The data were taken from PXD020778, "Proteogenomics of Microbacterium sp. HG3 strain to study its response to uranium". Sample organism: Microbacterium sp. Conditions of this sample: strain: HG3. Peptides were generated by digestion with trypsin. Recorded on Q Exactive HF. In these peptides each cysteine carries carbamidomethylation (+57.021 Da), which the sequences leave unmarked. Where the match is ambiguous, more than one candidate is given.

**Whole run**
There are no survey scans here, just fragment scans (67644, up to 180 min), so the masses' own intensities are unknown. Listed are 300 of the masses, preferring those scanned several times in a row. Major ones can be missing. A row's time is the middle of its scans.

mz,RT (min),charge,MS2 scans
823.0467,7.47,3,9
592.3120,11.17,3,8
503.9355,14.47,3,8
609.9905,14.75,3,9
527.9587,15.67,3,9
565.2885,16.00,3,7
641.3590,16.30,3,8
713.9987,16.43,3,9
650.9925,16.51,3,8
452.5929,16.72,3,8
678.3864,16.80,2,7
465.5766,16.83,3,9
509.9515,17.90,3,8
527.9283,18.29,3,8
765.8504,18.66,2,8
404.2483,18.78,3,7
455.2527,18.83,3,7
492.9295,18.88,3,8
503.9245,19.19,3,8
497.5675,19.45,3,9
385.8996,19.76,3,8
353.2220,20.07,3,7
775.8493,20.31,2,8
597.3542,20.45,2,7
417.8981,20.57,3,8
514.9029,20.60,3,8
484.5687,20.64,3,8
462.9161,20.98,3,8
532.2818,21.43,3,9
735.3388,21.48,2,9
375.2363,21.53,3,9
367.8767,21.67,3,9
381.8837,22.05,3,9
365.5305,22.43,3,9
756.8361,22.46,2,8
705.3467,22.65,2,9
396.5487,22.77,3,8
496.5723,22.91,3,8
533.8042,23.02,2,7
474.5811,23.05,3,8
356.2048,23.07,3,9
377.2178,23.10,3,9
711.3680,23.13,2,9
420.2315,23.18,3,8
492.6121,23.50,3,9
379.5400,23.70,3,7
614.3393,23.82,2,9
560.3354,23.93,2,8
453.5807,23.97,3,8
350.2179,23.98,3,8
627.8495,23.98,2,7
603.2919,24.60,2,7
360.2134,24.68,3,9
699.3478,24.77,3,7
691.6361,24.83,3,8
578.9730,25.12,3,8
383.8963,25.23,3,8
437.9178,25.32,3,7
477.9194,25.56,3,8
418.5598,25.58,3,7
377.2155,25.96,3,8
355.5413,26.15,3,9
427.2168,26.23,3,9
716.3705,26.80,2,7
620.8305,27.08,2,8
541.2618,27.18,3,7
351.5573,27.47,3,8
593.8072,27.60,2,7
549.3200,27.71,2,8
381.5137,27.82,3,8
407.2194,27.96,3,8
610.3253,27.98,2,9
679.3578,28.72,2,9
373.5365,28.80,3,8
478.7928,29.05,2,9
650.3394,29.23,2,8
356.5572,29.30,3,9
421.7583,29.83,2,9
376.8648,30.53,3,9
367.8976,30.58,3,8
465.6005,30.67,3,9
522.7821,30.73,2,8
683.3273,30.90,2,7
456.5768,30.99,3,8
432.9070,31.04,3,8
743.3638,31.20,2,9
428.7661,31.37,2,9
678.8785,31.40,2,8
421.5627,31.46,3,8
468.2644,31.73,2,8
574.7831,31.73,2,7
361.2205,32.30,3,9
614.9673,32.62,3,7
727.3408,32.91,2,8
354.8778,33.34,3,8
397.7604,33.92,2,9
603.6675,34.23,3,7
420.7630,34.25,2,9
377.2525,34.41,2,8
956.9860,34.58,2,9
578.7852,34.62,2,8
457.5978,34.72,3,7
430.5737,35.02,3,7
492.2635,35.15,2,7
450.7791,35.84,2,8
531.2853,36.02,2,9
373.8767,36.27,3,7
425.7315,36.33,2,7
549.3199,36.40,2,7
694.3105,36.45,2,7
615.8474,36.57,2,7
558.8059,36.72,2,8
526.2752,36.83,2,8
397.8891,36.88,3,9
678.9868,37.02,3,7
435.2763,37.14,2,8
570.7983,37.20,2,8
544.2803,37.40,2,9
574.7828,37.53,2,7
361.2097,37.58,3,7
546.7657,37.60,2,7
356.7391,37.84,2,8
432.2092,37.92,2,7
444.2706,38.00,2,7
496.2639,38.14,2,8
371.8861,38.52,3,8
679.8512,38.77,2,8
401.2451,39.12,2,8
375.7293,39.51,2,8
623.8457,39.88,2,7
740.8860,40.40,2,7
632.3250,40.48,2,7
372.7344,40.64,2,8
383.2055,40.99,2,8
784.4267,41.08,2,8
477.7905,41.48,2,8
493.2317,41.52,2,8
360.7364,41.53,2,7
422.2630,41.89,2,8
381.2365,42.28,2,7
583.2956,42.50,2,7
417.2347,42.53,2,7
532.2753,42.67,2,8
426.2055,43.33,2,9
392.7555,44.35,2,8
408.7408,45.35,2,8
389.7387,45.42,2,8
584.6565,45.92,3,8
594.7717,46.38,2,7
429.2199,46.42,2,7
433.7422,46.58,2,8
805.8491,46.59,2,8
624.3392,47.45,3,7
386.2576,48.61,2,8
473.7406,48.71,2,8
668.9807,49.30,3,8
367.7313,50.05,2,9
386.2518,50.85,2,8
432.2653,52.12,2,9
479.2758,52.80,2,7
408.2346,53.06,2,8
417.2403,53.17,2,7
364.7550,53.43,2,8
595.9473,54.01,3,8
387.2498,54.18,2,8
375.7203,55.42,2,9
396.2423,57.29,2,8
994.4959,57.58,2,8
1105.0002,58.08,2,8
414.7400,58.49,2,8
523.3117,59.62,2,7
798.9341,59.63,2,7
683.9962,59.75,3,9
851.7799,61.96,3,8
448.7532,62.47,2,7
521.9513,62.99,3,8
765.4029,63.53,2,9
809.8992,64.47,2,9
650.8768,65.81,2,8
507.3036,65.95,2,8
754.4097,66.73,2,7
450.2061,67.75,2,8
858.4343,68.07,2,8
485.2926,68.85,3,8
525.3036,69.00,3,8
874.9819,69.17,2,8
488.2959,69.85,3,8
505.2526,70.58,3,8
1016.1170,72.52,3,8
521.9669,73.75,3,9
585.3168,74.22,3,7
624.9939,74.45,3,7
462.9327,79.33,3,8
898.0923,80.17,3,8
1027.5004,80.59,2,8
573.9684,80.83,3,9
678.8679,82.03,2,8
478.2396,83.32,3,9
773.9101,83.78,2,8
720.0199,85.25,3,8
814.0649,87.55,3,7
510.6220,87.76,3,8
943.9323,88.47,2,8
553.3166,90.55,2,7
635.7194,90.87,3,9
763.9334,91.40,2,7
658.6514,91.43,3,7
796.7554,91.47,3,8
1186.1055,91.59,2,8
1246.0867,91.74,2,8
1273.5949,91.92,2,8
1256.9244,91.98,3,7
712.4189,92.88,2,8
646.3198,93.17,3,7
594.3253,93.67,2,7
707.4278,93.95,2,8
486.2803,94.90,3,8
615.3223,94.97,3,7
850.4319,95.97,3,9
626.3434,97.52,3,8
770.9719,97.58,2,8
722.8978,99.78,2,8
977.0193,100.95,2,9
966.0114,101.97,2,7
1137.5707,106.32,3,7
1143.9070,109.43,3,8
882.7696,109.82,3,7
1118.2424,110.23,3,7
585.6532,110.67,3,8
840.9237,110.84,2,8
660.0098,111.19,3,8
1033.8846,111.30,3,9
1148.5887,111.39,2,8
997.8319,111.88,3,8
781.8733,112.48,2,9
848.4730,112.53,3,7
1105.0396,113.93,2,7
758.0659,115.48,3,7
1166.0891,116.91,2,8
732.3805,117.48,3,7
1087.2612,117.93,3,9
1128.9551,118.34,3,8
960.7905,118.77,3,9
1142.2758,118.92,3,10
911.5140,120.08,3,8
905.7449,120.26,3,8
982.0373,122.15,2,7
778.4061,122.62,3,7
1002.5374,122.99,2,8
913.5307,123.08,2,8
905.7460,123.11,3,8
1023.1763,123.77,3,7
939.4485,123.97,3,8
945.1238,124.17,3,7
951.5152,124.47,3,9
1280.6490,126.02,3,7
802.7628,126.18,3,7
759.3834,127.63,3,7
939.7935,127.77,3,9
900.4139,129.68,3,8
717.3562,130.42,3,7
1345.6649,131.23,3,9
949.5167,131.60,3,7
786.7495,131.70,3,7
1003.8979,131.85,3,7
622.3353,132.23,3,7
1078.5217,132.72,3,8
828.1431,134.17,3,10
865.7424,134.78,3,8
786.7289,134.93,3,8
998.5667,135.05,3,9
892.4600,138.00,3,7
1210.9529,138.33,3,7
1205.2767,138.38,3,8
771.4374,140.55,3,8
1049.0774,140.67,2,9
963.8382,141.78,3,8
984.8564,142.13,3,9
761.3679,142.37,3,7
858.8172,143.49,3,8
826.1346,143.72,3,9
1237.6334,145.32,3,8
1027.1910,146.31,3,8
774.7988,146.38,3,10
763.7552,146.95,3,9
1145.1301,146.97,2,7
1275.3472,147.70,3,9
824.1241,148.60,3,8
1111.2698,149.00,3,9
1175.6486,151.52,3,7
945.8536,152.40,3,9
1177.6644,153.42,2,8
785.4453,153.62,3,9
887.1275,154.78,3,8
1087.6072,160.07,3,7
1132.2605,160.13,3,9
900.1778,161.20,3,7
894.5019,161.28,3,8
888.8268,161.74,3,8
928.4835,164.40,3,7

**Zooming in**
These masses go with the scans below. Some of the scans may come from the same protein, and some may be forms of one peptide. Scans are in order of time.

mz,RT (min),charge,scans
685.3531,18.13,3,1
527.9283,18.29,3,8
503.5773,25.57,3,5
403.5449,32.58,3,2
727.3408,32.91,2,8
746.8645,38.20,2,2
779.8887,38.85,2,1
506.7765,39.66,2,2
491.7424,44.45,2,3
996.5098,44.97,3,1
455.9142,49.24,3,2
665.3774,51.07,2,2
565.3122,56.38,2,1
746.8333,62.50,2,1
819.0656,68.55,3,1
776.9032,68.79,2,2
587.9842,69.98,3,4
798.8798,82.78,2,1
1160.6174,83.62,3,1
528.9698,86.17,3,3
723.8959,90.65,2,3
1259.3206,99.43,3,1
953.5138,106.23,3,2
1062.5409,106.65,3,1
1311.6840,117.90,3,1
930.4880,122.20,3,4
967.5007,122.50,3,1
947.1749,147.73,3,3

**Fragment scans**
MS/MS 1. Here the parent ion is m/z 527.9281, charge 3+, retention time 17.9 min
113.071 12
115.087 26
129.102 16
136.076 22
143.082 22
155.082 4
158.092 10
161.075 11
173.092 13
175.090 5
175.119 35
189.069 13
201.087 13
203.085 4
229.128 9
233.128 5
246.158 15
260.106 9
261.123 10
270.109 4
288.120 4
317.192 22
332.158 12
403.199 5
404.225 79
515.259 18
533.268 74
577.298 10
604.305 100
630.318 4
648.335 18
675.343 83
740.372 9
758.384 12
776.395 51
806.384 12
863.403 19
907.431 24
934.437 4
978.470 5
Leading candidate: KSTPYAAGMAAESAAR
Probability: 0.99
Source protein: 30S ribosomal protein S11 (rpsK, A0ACD4B3U1, Microbacterium maritypicum)
Peak identities: {"internal AA-CO": 115.087, "Y immonium": 136.076, "internal AA": 143.082, "y1-NH3": 158.092, "internal GM-CO": 161.075, "internal AE-CO": 173.092, "internal MA-CO": 175.090, "y1": 175.119, "internal GM": 189.069, "internal AE": 201.087, "internal MA": 203.085, "y2-NH3": 229.128, "internal PY-CO": 233.128, "y2": 246.158, "internal AGM": 260.106, "internal PY": 261.123, "internal AES-H2O": 270.109, "internal AES": 288.120, "y3": 317.192, "internal PYA": 332.158, "internal PYAA": 403.199, "y4": 404.225, "y5-H2O": 515.259, "y5": 533.268, "b5": 577.298, "y6": 604.305, "b6": 648.335, "y7": 675.343, "b8-H2O": 758.384, "b8": 776.395, "y8": 806.384, "y9": 863.403, "b9": 907.431, "y10": 934.437, "b10": 978.470}

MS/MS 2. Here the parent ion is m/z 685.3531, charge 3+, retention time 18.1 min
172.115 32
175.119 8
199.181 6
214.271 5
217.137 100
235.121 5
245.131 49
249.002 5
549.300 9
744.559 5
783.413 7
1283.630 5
Leading candidate: MLIEAGRPSTGSAPHSSVTR
Probability: 0.90
Peak identities: {"y1": 175.119, "a2": 217.137, "b2": 245.131, "y5": 549.300, "y7": 783.413, "y13": 1283.630}

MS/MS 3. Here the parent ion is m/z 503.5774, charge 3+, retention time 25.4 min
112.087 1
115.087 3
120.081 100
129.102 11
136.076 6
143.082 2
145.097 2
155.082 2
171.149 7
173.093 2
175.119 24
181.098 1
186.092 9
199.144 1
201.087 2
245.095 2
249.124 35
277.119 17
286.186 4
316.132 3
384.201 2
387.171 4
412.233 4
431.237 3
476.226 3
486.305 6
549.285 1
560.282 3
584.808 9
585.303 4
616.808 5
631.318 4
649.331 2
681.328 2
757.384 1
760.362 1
Leading candidate: FEATDEALRPM[Oxidation]GR
Probability: 0.90
Source protein: DNA gyrase subunit A (gyrA, A0ACD4B600, Microbacterium maritypicum)
Peak identities: {"R-NH3 immonium": 112.087, "F immonium": 120.081, "internal AT-CO": 145.097, "internal AT-H2O": 155.082, "internal AT": 173.093, "y1": 175.119, "internal EA": 201.087, "internal PM[Oxidation]": 245.095, "a2": 249.124, "b2": 277.119, "y4-CH4SO": 412.233, "y4": 476.226, "y11-CH4SO++": 584.808, "y11++": 616.808, "y12-CH4SO++": 649.331, "y12++": 681.328}

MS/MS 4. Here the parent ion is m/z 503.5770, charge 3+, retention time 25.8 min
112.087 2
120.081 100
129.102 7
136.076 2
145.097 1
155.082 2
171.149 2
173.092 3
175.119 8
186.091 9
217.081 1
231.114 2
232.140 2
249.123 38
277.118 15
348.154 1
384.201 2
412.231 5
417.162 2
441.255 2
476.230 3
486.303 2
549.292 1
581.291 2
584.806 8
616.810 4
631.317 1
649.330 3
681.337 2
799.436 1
Same precursor as scan 3 and at about the same time. Shared peaks include scan 3's b2, y1, y4, y11++ and y12++.
Leading candidate: FEATDEALRPM[Oxidation]GR
Probability: 0.99
Source protein: DNA gyrase subunit A (gyrA, A0ACD4B600, Microbacterium maritypicum)
Peak identities: {"R-NH3 immonium": 112.087, "F immonium": 120.081, "internal AT-CO": 145.097, "internal AT-H2O": 155.082, "internal AT": 173.092, "y1": 175.119, "internal TD": 217.081, "y2": 232.140, "a2": 249.123, "b2": 277.118, "b3": 348.154, "y4-CH4SO": 412.231, "internal EATD": 417.162, "y4": 476.230, "y10-CH4SO++": 549.292, "y10++": 581.291, "y11-CH4SO++": 584.806, "y11++": 616.810, "y12-CH4SO++": 649.330, "y12++": 681.337, "y7-NH3": 799.436}

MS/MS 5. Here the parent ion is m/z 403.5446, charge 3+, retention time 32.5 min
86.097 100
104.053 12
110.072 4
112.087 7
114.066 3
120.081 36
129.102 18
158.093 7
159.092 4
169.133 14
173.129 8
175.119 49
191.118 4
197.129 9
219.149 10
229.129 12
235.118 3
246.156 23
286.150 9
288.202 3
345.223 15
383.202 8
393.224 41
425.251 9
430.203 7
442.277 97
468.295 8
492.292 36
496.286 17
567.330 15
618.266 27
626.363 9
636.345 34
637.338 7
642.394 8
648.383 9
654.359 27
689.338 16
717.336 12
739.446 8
Leading candidate: GRDTMGVVFAR
Probability: 0.99
Source protein: DNA gyrase subunit A (gyrA, A0ACD4B600, Microbacterium maritypicum)
Peak identities: {"M immonium": 104.053, "R-NH3 immonium": 112.087, "F immonium": 120.081, "y1-NH3": 158.093, "y1": 175.119, "y2-NH3": 229.129, "y2": 246.156, "y3": 393.224, "b4": 430.203, "y4": 492.292, "b6": 618.266, "y6": 648.383, "a7": 689.338, "b7": 717.336}
Apparently also in the isolation window: REPLASLPVAR, 3+, precursor 403.57. Ions: b2 286.150, y3 345.223, b3 383.202, y4 442.277, b4 496.286, y6 642.394, b6 654.359

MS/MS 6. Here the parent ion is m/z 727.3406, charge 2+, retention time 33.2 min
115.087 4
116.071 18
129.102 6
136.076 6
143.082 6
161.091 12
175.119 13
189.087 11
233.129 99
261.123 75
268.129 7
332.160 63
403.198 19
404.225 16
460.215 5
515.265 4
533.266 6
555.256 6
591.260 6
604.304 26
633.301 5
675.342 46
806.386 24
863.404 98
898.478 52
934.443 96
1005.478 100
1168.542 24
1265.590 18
Compared with scan 1, the neutral mass is about 128.10 Da lighter. Shared peaks include scan 1's y1, y4, y5, y6, y7, y8, y9 and y10.
Leading candidate: STPYAAGMAAESAAR
Probability: 0.99
Source protein: 30S ribosomal protein S11 (rpsK, A0ACD4B3U1, Microbacterium maritypicum)
Peak identities: {"internal AA-CO": 115.087, "Y immonium": 136.076, "internal AA": 143.082, "a2": 161.091, "y1": 175.119, "b2": 189.087, "internal PY-CO": 233.129, "internal PY": 261.123, "b3-H2O": 268.129, "internal PYA": 332.160, "internal PYAA": 403.198, "y4": 404.225, "y5": 533.266, "internal PYAAGM": 591.260, "y6": 604.304, "y13++": 633.301, "y7": 675.342, "y8": 806.386, "y9": 863.404, "y10": 934.443, "y11": 1005.478, "y12": 1168.542, "y13": 1265.590}

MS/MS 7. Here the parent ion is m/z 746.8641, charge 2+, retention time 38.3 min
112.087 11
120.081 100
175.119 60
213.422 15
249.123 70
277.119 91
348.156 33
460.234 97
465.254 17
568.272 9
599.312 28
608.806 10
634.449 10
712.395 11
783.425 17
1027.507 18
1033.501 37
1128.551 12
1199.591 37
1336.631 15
Compared with scan 4, this peptide measures about 16.00 Da lighter. The peaks in common include scan 4's b2, b3 and y1. Shifted by that mass, divided by the ion's charge: scan 4's y4 to 460.234, y11++ to 608.806.
Leading candidate: FEATDEALRPMGR
Probability: 0.90
Source protein: DNA gyrase subunit A (gyrA, A0ACD4B600, Microbacterium maritypicum)
Peak identities: {"R-NH3 immonium": 112.087, "F immonium": 120.081, "y1": 175.119, "a2": 249.123, "b2": 277.119, "b3": 348.156, "y4": 460.234, "y8++": 465.254, "y5-NH3": 599.312, "y11++": 608.806, "y6-NH3": 712.395, "y7-NH3": 783.425, "y9-NH3": 1027.507, "b9": 1033.501, "y10-NH3": 1128.551, "y11-NH3": 1199.591}

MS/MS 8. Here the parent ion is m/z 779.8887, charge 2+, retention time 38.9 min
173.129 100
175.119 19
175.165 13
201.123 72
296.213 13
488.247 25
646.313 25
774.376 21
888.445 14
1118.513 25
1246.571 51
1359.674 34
Leading candidate: TVLGADDIQSAPSER
Probability: 0.90
Peak identities: {"a2": 173.129, "y1": 175.119, "b2": 201.123, "y4": 488.247, "y6": 646.313, "y7": 774.376}

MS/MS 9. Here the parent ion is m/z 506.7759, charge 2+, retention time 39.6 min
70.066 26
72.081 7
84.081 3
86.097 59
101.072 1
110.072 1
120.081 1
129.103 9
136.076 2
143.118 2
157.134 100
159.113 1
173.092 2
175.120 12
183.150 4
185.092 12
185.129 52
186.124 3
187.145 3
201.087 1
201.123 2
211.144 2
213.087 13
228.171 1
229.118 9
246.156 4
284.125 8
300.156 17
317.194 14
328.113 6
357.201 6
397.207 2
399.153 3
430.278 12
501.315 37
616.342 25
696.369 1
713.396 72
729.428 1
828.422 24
Leading candidate: ALDPDALAAR
Probability: 0.99
Peak identities: {"P immonium": 70.066, "L/I immonium": 86.097, "a2": 157.134, "y1": 175.120, "internal DP-CO": 185.092, "b2": 185.129, "internal LD-CO": 201.123, "internal DP": 213.087, "internal LD": 229.118, "y2": 246.156, "internal PDA": 284.125, "b3": 300.156, "y3": 317.194, "internal DPD": 328.113, "y7++": 357.201, "b4": 397.207, "internal DPDA": 399.153, "y4": 430.278, "y5": 501.315, "y6": 616.342, "y7": 713.396, "y8": 828.422}

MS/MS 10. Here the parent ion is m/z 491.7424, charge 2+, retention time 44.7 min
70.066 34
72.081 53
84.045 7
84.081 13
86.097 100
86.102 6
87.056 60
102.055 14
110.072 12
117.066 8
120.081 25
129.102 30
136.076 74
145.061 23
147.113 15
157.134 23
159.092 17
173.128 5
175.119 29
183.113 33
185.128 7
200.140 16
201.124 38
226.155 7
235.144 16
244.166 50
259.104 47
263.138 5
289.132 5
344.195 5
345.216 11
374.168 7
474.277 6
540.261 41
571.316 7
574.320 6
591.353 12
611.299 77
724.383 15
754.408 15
Leading candidate: SGNIASFMR
Probability: 0.99
Source protein: Triosephosphate isomerase (tpiA, A0AAJ5VDT3, Microbacterium maritypicum)
Peak identities: {"L/I immonium": 86.097, "N immonium": 87.056, "a2": 117.066, "F immonium": 120.081, "b2": 145.061, "y1": 175.119, "b3": 259.104, "y2-NH3": 289.132, "y4": 540.261, "y5": 611.299, "y6": 724.383}

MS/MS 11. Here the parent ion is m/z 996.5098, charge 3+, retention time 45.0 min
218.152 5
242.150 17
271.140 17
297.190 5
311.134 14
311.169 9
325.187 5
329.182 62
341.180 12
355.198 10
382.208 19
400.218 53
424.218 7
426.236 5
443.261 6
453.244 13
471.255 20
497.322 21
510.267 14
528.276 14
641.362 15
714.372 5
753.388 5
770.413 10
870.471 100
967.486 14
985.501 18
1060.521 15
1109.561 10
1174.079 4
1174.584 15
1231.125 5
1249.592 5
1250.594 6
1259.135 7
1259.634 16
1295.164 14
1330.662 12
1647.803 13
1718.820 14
Leading candidate: SLQAAGLEVGSIQDVTPQAHN[Deamidated]GCRPPKR
Probability: 0.80
Source protein: 30S ribosomal protein S11 (rpsK, A0ACD4B3U1, Microbacterium maritypicum), if the peptide is right
Peak identities: {"internal LQ": 242.150, "internal QAA": 271.140, "b3-H2O": 311.169, "b3": 329.182, "b4-H2O": 382.208, "b4": 400.218, "internal VTPQ": 426.236, "a5": 443.261, "b5-H2O": 453.244, "b5": 471.255, "y4": 497.322, "b6-H2O": 510.267, "b6": 528.276, "b7": 641.362, "b8": 770.413, "y7": 870.471, "y8": 985.501, "y20++": 1109.561, "y21++": 1174.079, "y23++": 1259.135, "y23++ M+1": 1259.634}

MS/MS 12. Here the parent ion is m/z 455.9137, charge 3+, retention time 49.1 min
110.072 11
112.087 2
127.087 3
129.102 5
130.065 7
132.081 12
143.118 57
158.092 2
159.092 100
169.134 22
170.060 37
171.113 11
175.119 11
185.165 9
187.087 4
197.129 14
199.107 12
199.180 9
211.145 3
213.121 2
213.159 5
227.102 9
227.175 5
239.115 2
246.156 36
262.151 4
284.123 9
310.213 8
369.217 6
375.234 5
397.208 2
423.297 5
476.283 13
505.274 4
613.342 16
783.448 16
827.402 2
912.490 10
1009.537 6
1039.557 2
Leading candidate: AVWPEGLHTLSR
Probability: 0.99
Peak identities: {"H immonium": 110.072, "R-NH3 immonium": 112.087, "a2": 143.118, "y1-NH3": 158.092, "W immonium": 159.092, "b2": 171.113, "y1": 175.119, "internal PE-CO": 199.107, "internal PE": 227.102, "internal HT": 239.115, "y2": 262.151, "internal PEG": 284.123, "y3": 375.234, "internal PEGL": 397.208, "y4": 476.283, "y9++": 505.274, "y5": 613.342, "y7": 783.448, "y8": 912.490, "y9": 1009.537}

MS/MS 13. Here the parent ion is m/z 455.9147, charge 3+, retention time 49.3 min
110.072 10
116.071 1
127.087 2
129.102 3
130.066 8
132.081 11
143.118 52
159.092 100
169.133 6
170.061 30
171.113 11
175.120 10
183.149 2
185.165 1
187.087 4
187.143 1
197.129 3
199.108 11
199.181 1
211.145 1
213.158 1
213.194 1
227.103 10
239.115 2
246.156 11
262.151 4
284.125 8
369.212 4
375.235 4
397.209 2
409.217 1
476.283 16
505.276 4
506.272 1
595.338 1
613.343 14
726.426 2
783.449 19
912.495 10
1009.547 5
The same precursor as scan 12 and at about the same time. Shared peaks include scan 12's y2, y3, y4, y5, y7, y8, y9 and y9++.
Leading candidate: AVWPEGLHTLSR
Probability: 0.99
Peak identities: {"H immonium": 110.072, "a2": 143.118, "W immonium": 159.092, "b2": 171.113, "y1": 175.120, "internal PE-CO": 199.108, "internal PE": 227.103, "internal HT": 239.115, "y2": 262.151, "internal PEG": 284.125, "y3": 375.235, "internal PEGL": 397.209, "internal GLHT": 409.217, "y4": 476.283, "y9++": 505.276, "y5-H2O": 595.338, "y5": 613.343, "y6": 726.426, "y7": 783.449, "y8": 912.495, "y9": 1009.547}

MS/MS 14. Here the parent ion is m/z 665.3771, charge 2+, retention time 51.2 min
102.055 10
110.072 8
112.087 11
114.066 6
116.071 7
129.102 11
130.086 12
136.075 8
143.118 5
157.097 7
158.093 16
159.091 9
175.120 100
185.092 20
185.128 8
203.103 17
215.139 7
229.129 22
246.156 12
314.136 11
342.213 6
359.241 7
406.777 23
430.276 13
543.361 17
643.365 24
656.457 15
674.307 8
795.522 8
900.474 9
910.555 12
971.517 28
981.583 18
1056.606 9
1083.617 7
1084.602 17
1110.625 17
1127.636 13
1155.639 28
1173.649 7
Leading candidate: TTEADRILAIAR
Probability: 0.99
Source protein: DNA gyrase subunit A (gyrA, A0ACD4B600, Microbacterium maritypicum)
Peak identities: {"E immonium": 102.055, "R-NH3 immonium": 112.087, "y1-NH3": 158.093, "y1": 175.120, "b2-H2O": 185.092, "internal LA": 185.128, "b2": 203.103, "y2-NH3": 229.129, "y2": 246.156, "b3-H2O": 314.136, "y3-NH3": 342.213, "y3": 359.241, "y7++": 406.777, "y4": 430.276, "y5": 543.361, "b6": 674.307, "y7-NH3": 795.522, "b8": 900.474, "y8-NH3": 910.555, "b9": 971.517, "y9-NH3": 981.583, "a10": 1056.606, "b10": 1084.602, "y10-NH3": 1110.625, "y10": 1127.636, "b11": 1155.639}

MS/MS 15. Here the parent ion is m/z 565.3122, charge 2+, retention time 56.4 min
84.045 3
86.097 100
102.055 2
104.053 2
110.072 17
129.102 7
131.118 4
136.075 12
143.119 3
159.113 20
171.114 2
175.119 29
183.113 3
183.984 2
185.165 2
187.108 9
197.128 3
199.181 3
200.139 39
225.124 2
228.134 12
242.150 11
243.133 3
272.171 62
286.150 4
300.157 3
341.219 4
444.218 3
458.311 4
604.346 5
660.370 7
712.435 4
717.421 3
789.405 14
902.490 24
Leading candidate: NLLESDAVLR
Probability: 0.99
Peak identities: {"E-H2O immonium": 84.045, "L/I immonium": 86.097, "E immonium": 102.055, "internal AV-CO": 143.119, "internal AV": 171.114, "y1": 175.119, "a2": 200.139, "internal LE-H2O": 225.124, "b2": 228.134, "internal LE": 243.133, "b3": 341.219, "y4": 458.311, "y6": 660.370, "y7": 789.405, "y8": 902.490}

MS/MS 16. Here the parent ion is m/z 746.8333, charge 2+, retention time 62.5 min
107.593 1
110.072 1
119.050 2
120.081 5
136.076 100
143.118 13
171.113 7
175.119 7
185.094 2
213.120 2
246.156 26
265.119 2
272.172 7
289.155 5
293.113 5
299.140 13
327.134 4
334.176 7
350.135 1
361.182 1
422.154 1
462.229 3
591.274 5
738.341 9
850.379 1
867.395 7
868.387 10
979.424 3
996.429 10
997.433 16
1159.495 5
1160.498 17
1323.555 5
Leading candidate: GLYYEEFETDAR
Probability: 0.99
Peak identities: {"F immonium": 120.081, "Y immonium": 136.076, "a2": 143.118, "b2": 171.113, "y1": 175.119, "y2": 246.156, "internal YE-CO": 265.119, "internal YE": 293.113, "internal YY-CO": 299.140, "internal YY": 327.134, "b3": 334.176, "y3": 361.182, "internal YEE": 422.154, "y4": 462.229, "y5": 591.274, "y6": 738.341, "y7": 867.395, "y8": 996.429, "y9": 1159.495}

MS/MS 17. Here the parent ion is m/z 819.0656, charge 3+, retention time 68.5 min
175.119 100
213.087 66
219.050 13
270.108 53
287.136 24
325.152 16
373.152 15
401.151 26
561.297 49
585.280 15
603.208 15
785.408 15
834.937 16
Leading candidate: SDPDGMLAVPVETVPRDDASIDR
Probability: 0.60
Peak identities: {"y1": 175.119, "internal DP": 213.087, "internal PDG": 270.108, "internal PDGM": 401.151, "y5": 561.297, "b6": 603.208, "y14++": 785.408, "y15++": 834.937}

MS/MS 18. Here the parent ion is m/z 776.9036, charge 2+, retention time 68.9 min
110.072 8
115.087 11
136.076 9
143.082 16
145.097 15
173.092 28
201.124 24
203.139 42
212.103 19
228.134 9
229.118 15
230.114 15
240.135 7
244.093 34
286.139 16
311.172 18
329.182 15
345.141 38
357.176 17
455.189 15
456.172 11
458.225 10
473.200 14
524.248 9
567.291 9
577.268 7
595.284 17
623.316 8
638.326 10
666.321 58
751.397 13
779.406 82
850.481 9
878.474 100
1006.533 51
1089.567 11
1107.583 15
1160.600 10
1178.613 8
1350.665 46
Leading candidate: AAIDSHALVQTAGDLA
Probability: 0.99
Peak identities: {"H immonium": 110.072, "a2": 115.087, "b2": 143.082, "internal TA-CO": 145.097, "internal TA": 173.092, "internal ID-CO": 201.124, "y2": 203.139, "internal QT-H2O": 212.103, "internal VQ": 228.134, "internal ID": 229.118, "internal QT": 230.114, "internal AGD": 244.093, "internal GDL": 286.139, "internal VQT-H2O": 311.172, "internal VQT": 329.182, "internal TAGD": 345.141, "y4-H2O": 357.176, "b5": 458.225, "a6": 567.291, "b6-H2O": 577.268, "b6": 595.284, "a7": 638.326, "b7": 666.321, "b8": 779.406, "a9": 850.481, "b9": 878.474, "b10": 1006.533, "b11-H2O": 1089.567, "b11": 1107.583, "b12-H2O": 1160.600, "b12": 1178.613, "b14": 1350.665}

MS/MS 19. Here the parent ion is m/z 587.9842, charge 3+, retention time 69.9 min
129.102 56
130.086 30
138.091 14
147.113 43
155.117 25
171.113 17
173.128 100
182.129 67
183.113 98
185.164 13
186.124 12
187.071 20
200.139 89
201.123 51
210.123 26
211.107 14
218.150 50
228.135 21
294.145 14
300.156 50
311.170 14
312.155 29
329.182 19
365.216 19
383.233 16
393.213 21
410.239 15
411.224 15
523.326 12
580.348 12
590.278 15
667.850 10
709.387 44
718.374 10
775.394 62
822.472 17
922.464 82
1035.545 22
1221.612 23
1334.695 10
Leading candidate: QVTVLGEIFGKQDEAK
Probability: 0.99
Peak identities: {"y1-H2O": 129.102, "y1-NH3": 130.086, "y1": 147.113, "internal LG": 171.113, "internal GK": 186.124, "internal GE": 187.071, "a2": 200.139, "y2-NH3": 201.123, "b2-H2O": 210.123, "b2-NH3": 211.107, "y2": 218.150, "b2": 228.135, "internal LGE": 300.156, "b3-H2O": 311.170, "b3-NH3": 312.155, "b3": 329.182, "b4-H2O": 410.239, "b4-NH3": 411.224, "b5-H2O": 523.326, "b6-H2O": 580.348, "y5": 590.278, "y12++": 667.850, "b7-H2O": 709.387, "y6": 718.374, "y7": 775.394, "b8-H2O": 822.472, "y8": 922.464, "y9": 1035.545, "y11": 1221.612, "y12": 1334.695}

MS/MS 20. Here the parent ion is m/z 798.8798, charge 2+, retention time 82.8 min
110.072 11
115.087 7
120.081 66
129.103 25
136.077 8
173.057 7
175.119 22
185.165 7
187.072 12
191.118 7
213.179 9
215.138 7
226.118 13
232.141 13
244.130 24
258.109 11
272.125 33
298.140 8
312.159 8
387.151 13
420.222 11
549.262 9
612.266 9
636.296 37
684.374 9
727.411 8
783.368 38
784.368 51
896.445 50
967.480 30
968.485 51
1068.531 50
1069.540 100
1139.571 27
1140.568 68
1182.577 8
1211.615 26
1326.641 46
Leading candidate: DGVDAATALFSESTGR
Probability: 0.99
Peak identities: {"F immonium": 120.081, "b2": 173.057, "y1": 175.119, "internal DA": 187.072, "y2": 232.141, "a3": 244.130, "internal DAA": 258.109, "b3": 272.125, "b4": 387.151, "y4": 420.222, "y5": 549.262, "b7-H2O": 612.266, "y6": 636.296, "y7": 783.368, "y8": 896.445, "y9": 967.480, "y10": 1068.531, "y11": 1139.571}

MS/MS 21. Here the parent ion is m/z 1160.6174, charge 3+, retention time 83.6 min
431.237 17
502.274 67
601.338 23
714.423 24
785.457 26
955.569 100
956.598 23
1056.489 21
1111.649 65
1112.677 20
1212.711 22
Leading candidate: IIDAAEASGDLKPGGTIVEATSGNTGVGLALVAQQR
Probability: 0.60
Peak identities: {"y3": 431.237, "y4": 502.274, "y5": 601.338, "y6": 714.423, "y7": 785.457, "y9": 955.569, "y11": 1111.649, "y12": 1212.711}

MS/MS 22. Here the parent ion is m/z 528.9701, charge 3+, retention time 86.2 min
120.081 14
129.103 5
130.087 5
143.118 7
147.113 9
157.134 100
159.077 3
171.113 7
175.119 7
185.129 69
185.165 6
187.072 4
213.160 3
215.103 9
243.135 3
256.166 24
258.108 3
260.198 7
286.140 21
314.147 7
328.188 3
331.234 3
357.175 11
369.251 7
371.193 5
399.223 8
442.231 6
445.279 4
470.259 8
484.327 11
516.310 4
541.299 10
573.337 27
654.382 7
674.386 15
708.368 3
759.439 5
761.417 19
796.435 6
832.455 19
Leading candidate: ALAIVDAVASTGANALK
Probability: 0.99
Peak identities: {"y1-H2O": 129.103, "y1-NH3": 130.087, "internal AV-CO": 143.118, "y1": 147.113, "a2": 157.134, "internal AS": 159.077, "internal AV": 171.113, "b2": 185.129, "internal IV-CO": 185.165, "internal DA": 187.072, "internal IV": 213.160, "internal VD": 215.103, "b3": 256.166, "y2": 260.198, "internal VDA": 286.140, "internal GANA": 314.147, "internal IVD": 328.188, "y3": 331.234, "internal DAVA": 357.175, "b4": 369.251, "internal AIVD": 399.223, "y4": 445.279, "y5": 516.310, "y6": 573.337, "b7": 654.382, "y7": 674.386, "y8": 761.417, "y9": 832.455}

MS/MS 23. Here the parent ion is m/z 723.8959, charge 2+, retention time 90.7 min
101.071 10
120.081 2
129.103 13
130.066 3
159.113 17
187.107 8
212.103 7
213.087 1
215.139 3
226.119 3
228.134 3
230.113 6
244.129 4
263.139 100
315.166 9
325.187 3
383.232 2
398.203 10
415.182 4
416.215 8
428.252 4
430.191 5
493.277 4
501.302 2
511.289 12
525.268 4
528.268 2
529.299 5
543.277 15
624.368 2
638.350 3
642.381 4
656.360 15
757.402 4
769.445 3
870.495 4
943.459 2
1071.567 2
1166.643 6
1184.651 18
Leading candidate: SVQTLIDADKIPF
Probability: 0.99
Source protein: Triosephosphate isomerase (tpiA, A0AAJ5VDT3, Microbacterium maritypicum)
Peak identities: {"Q immonium": 101.071, "F immonium": 120.081, "a2": 159.113, "b2": 187.107, "internal QT-H2O": 212.103, "internal TL": 215.139, "internal VQ": 228.134, "internal QT": 230.113, "internal DK": 244.129, "y2": 263.139, "b3": 315.166, "b4-H2O": 398.203, "internal IDAD": 415.182, "b4": 416.215, "internal ADKI": 428.252, "internal DADK": 430.191, "a5": 501.302, "b5-H2O": 511.289, "b5": 529.299, "b6-H2O": 624.368, "b6": 642.381, "b7": 757.402, "b10": 1071.567, "b11-H2O": 1166.643, "b11": 1184.651}

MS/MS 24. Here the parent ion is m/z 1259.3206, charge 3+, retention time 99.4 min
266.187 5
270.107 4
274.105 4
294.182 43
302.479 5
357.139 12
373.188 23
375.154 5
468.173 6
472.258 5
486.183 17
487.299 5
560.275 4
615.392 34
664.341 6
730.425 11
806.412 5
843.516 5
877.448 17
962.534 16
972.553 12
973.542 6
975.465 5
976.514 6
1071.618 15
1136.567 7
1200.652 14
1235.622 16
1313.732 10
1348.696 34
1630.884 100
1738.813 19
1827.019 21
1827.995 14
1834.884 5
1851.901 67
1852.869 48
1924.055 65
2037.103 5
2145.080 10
Leading candidate: no peptide assigned
Seems to contain ions of: SEGTEPFQVAAAGGHAEVLPPVPGYLEVELDKLQAR, 3+, precursor 1258.98. Ions: b3 274.105, b4 375.154, y4 487.299, y5 615.392, y6 730.425, y8 972.553, y9 1071.618, y10 1200.652, y14 1630.884, b18 1738.813, y17 1924.055

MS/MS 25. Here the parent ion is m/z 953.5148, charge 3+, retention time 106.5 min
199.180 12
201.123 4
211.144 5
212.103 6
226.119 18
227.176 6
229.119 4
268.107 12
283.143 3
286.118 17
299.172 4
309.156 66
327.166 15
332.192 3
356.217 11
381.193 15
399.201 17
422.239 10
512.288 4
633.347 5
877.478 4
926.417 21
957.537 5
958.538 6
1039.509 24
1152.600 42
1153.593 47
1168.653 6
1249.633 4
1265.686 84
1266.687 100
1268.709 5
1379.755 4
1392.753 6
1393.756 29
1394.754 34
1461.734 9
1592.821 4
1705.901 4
Leading candidate: unassigned

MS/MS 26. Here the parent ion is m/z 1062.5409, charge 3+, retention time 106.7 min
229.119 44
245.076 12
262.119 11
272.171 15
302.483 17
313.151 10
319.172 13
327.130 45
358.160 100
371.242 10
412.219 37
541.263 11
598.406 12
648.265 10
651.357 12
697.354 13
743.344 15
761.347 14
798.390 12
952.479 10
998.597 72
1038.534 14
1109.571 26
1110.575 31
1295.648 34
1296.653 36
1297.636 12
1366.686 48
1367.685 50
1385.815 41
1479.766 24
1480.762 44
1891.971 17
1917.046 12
Leading candidate: STFNN[Deamidated]TIVSITDPSGAVIAWASSGGVGFKGSR isolated at M+1
Probability: 0.45
Next best: STFN[Deamidated]NTIVSITDPSGAVIAWASSGGVGFKGSR isolated at M+1 [0.40]; STFNNTIVSITDPSGAVIAWASSGGVGFKGSR isolated at M+2 [0.05]
Either deamidation, or the instrument picked a heavier isotope.
Source protein: 30S ribosomal protein S11 (rpsK, A0ACD4B3U1, Microbacterium maritypicum)
Peak identities (first sequence): {"internal PSGA": 313.151, "y3": 319.172, "internal PSGAV": 412.219, "b6-H2O": 648.265, "y6": 651.357, "b7-H2O": 761.347, "y11": 1038.534, "y12": 1109.571, "y23++": 1110.575, "y13": 1295.648, "y13 M+1": 1296.653, "y14": 1366.686, "y14 M+1": 1367.685, "y15": 1479.766, "y15 M+1": 1480.762}

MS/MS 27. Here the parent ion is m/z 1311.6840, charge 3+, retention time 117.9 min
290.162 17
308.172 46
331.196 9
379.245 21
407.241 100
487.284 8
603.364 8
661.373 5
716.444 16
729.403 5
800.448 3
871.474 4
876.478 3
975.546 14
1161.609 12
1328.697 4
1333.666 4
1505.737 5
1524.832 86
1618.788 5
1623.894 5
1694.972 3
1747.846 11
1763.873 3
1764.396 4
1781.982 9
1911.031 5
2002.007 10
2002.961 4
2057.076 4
Leading candidate: HGLVPVICVGETAGDLEKFGASAVPVSQLEAALEGVSPK isolated at M+1
Probability: 0.99
Source protein: Triosephosphate isomerase (tpiA, A0AAJ5VDT3, Microbacterium maritypicum)
Peak identities: {"b3-H2O": 290.162, "b3": 308.172, "y3": 331.196, "a4": 379.245, "b4": 407.241, "y5": 487.284, "b6": 603.364, "b7": 716.444, "y7": 729.403, "y8": 800.448, "y9": 871.474, "b8": 876.478, "b9": 975.546, "b11": 1161.609, "y13": 1328.697, "b15": 1505.737, "y15": 1524.832, "y16": 1623.894, "b17": 1747.846, "y18": 1781.982, "y21": 2057.076}

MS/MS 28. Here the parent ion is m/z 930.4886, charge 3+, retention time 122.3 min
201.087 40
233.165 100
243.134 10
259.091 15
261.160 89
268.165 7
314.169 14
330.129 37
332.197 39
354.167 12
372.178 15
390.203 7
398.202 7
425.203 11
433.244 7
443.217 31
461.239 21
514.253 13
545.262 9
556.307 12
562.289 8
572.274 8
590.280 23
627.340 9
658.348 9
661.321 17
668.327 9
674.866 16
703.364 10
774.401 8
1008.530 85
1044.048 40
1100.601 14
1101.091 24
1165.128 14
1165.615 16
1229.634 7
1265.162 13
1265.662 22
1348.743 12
Leading candidate: FLAEELAPVAGEVDAVGRELYALNSR
Probability: 0.90
Peak identities: {"internal AE": 201.087, "a2": 233.165, "internal EL": 243.134, "internal EE": 259.091, "b2": 261.160, "internal APV": 268.165, "internal LAE": 314.169, "internal AEE": 330.129, "b3": 332.197, "internal EEL-H2O": 354.167, "internal EEL": 372.178, "a4": 433.244, "internal LAEE": 443.217, "b4": 461.239, "a5": 562.289, "b5-H2O": 572.274, "b5": 590.280, "y12++": 674.866, "b6": 703.364, "b7": 774.401, "y19++": 1008.530, "y20++": 1044.048, "y21++": 1100.601, "y22++": 1165.128, "y23++": 1229.634, "y24++": 1265.162, "y24++ M+1": 1265.662, "y12": 1348.743}

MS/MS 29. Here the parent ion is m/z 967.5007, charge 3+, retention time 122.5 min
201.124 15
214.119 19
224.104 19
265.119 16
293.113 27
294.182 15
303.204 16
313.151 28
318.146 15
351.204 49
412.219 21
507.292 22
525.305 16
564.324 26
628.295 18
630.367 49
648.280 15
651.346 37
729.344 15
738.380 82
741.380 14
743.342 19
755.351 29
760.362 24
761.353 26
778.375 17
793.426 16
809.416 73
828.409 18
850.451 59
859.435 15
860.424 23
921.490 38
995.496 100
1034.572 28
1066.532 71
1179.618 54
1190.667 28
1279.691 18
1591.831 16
Leading candidate: STFNNTIVSITDPSGAVISWASSGGVGFK isolated at M+1
Probability: 0.90
Source protein: a variant or close relative of 30S ribosomal protein S11 (rpsK, A0ACD4B3U1, Microbacterium maritypicum)
Peak identities: {"internal SI": 201.124, "internal GGV": 214.119, "y2": 294.182, "internal PSGA": 313.151, "b3-H2O": 318.146, "y3": 351.204, "internal PSGAV": 412.219, "y5": 507.292, "internal PSGAVI": 525.305, "y7": 651.346, "y8": 738.380, "b7-H2O": 760.362, "b7-NH3": 761.353, "b7": 778.375, "y9": 809.416, "b8-H2O": 859.435, "b8-NH3": 860.424, "y10": 995.496}

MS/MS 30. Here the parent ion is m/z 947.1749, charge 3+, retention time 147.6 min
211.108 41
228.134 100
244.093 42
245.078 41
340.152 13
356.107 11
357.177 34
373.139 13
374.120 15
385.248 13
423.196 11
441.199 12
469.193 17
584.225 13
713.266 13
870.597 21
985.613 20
Leading candidate: LNEEDELVSALLVNAEDDILLISRR
Probability: 0.60
Source protein: DNA gyrase subunit A (gyrA, A0ACD4B600, Microbacterium maritypicum), if the peptide is right
Peak identities: {"b2-NH3": 211.108, "b2": 228.134, "internal NE": 244.093, "internal ED": 245.078, "b3-NH3": 340.152, "internal EED-H2O": 356.107, "b3": 357.177, "internal EED": 374.120, "b4-NH3": 469.193, "b5-NH3": 584.225, "b6-NH3": 713.266, "y7": 870.597, "y8": 985.613}

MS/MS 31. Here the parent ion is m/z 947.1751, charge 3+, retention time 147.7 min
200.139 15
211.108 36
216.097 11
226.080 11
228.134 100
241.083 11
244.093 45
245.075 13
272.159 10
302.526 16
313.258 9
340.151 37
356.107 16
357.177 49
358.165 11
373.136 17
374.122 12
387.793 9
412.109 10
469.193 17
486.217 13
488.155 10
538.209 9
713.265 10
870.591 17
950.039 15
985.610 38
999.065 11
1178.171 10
Leading candidate: LNEEDELVSALLVNAEDDILLISRR
Probability: 0.90
Source protein: DNA gyrase subunit A (gyrA, A0ACD4B600, Microbacterium maritypicum)
Peak identities: {"a2": 200.139, "b2-NH3": 211.108, "internal NE-CO": 216.097, "internal NE-H2O": 226.080, "b2": 228.134, "internal NE": 244.093, "internal ED": 245.075, "internal SAL": 272.159, "b3-NH3": 340.151, "b3": 357.177, "internal NEE": 373.136, "b4-NH3": 469.193, "b4": 486.217, "b6-NH3": 713.265, "y7": 870.591, "y8": 985.610, "y18++": 999.065}

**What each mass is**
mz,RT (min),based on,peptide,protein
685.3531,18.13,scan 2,MLIEAGRPSTGSAPHSSVTR,-
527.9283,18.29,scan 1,KSTPYAAGMAAESAAR,rpsK
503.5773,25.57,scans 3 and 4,FEATDEALRPM[Oxidation]GR,gyrA
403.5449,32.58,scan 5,GRDTMGVVFAR,gyrA
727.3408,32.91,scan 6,STPYAAGMAAESAAR,rpsK
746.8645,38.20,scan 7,FEATDEALRPMGR,gyrA
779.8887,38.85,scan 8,TVLGADDIQSAPSER,-
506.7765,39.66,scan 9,ALDPDALAAR,-
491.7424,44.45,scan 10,SGNIASFMR,tpiA
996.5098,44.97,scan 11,SLQAAGLEVGSIQDVTPQAHN[Deamidated]GCRPPKR (uncertain),"rpsK, if the peptide is right"
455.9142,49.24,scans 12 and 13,AVWPEGLHTLSR,-
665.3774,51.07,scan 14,TTEADRILAIAR,gyrA
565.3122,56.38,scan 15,NLLESDAVLR,-
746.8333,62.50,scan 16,GLYYEEFETDAR,-
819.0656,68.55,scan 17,SDPDGMLAVPVETVPRDDASIDR (uncertain),-
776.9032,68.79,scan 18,AAIDSHALVQTAGDLA,-
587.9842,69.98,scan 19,QVTVLGEIFGKQDEAK,-
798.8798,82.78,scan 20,DGVDAATALFSESTGR,-
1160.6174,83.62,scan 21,IIDAAEASGDLKPGGTIVEATSGNTGVGLALVAQQR (uncertain),-
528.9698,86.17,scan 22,ALAIVDAVASTGANALK,-
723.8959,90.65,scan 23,SVQTLIDADKIPF,tpiA
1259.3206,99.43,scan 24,unknown,-
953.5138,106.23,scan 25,unknown,-
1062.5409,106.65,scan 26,STFNN[Deamidated]TIVSITDPSGAVIAWASSGGVGFKGSR isolated at M+1 (uncertain),rpsK
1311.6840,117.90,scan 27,HGLVPVICVGETAGDLEKFGASAVPVSQLEAALEGVSPK isolated at M+1,tpiA
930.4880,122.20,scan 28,FLAEELAPVAGEVDAVGRELYALNSR,-
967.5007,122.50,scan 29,STFNNTIVSITDPSGAVISWASSGGVGFK isolated at M+1,a variant or close relative of rpsK
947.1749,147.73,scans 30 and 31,LNEEDELVSALLVNAEDDILLISRR,gyrA

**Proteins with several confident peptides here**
- Scans 1, 6, 26 and 29: 4 peptides of 30S ribosomal protein S11 (rpsK, A0ACD4B3U1, Microbacterium maritypicum) or of its close relatives. Scan 11 may belong here too.
- Scans 3, 4, 5, 7, 14 and 31: 4 peptides of DNA gyrase subunit A (gyrA, A0ACD4B600, Microbacterium maritypicum). These scans cover residues 654-678, 684-696 and 797-819 of its 851 residues. Scan 30 may belong here too.
- Scans 10, 23 and 27: 3 peptides of Triosephosphate isomerase (tpiA, A0AAJ5VDT3, Microbacterium maritypicum). These scans cover residues 57-69, 129-167 and 224-232 of its 263 residues.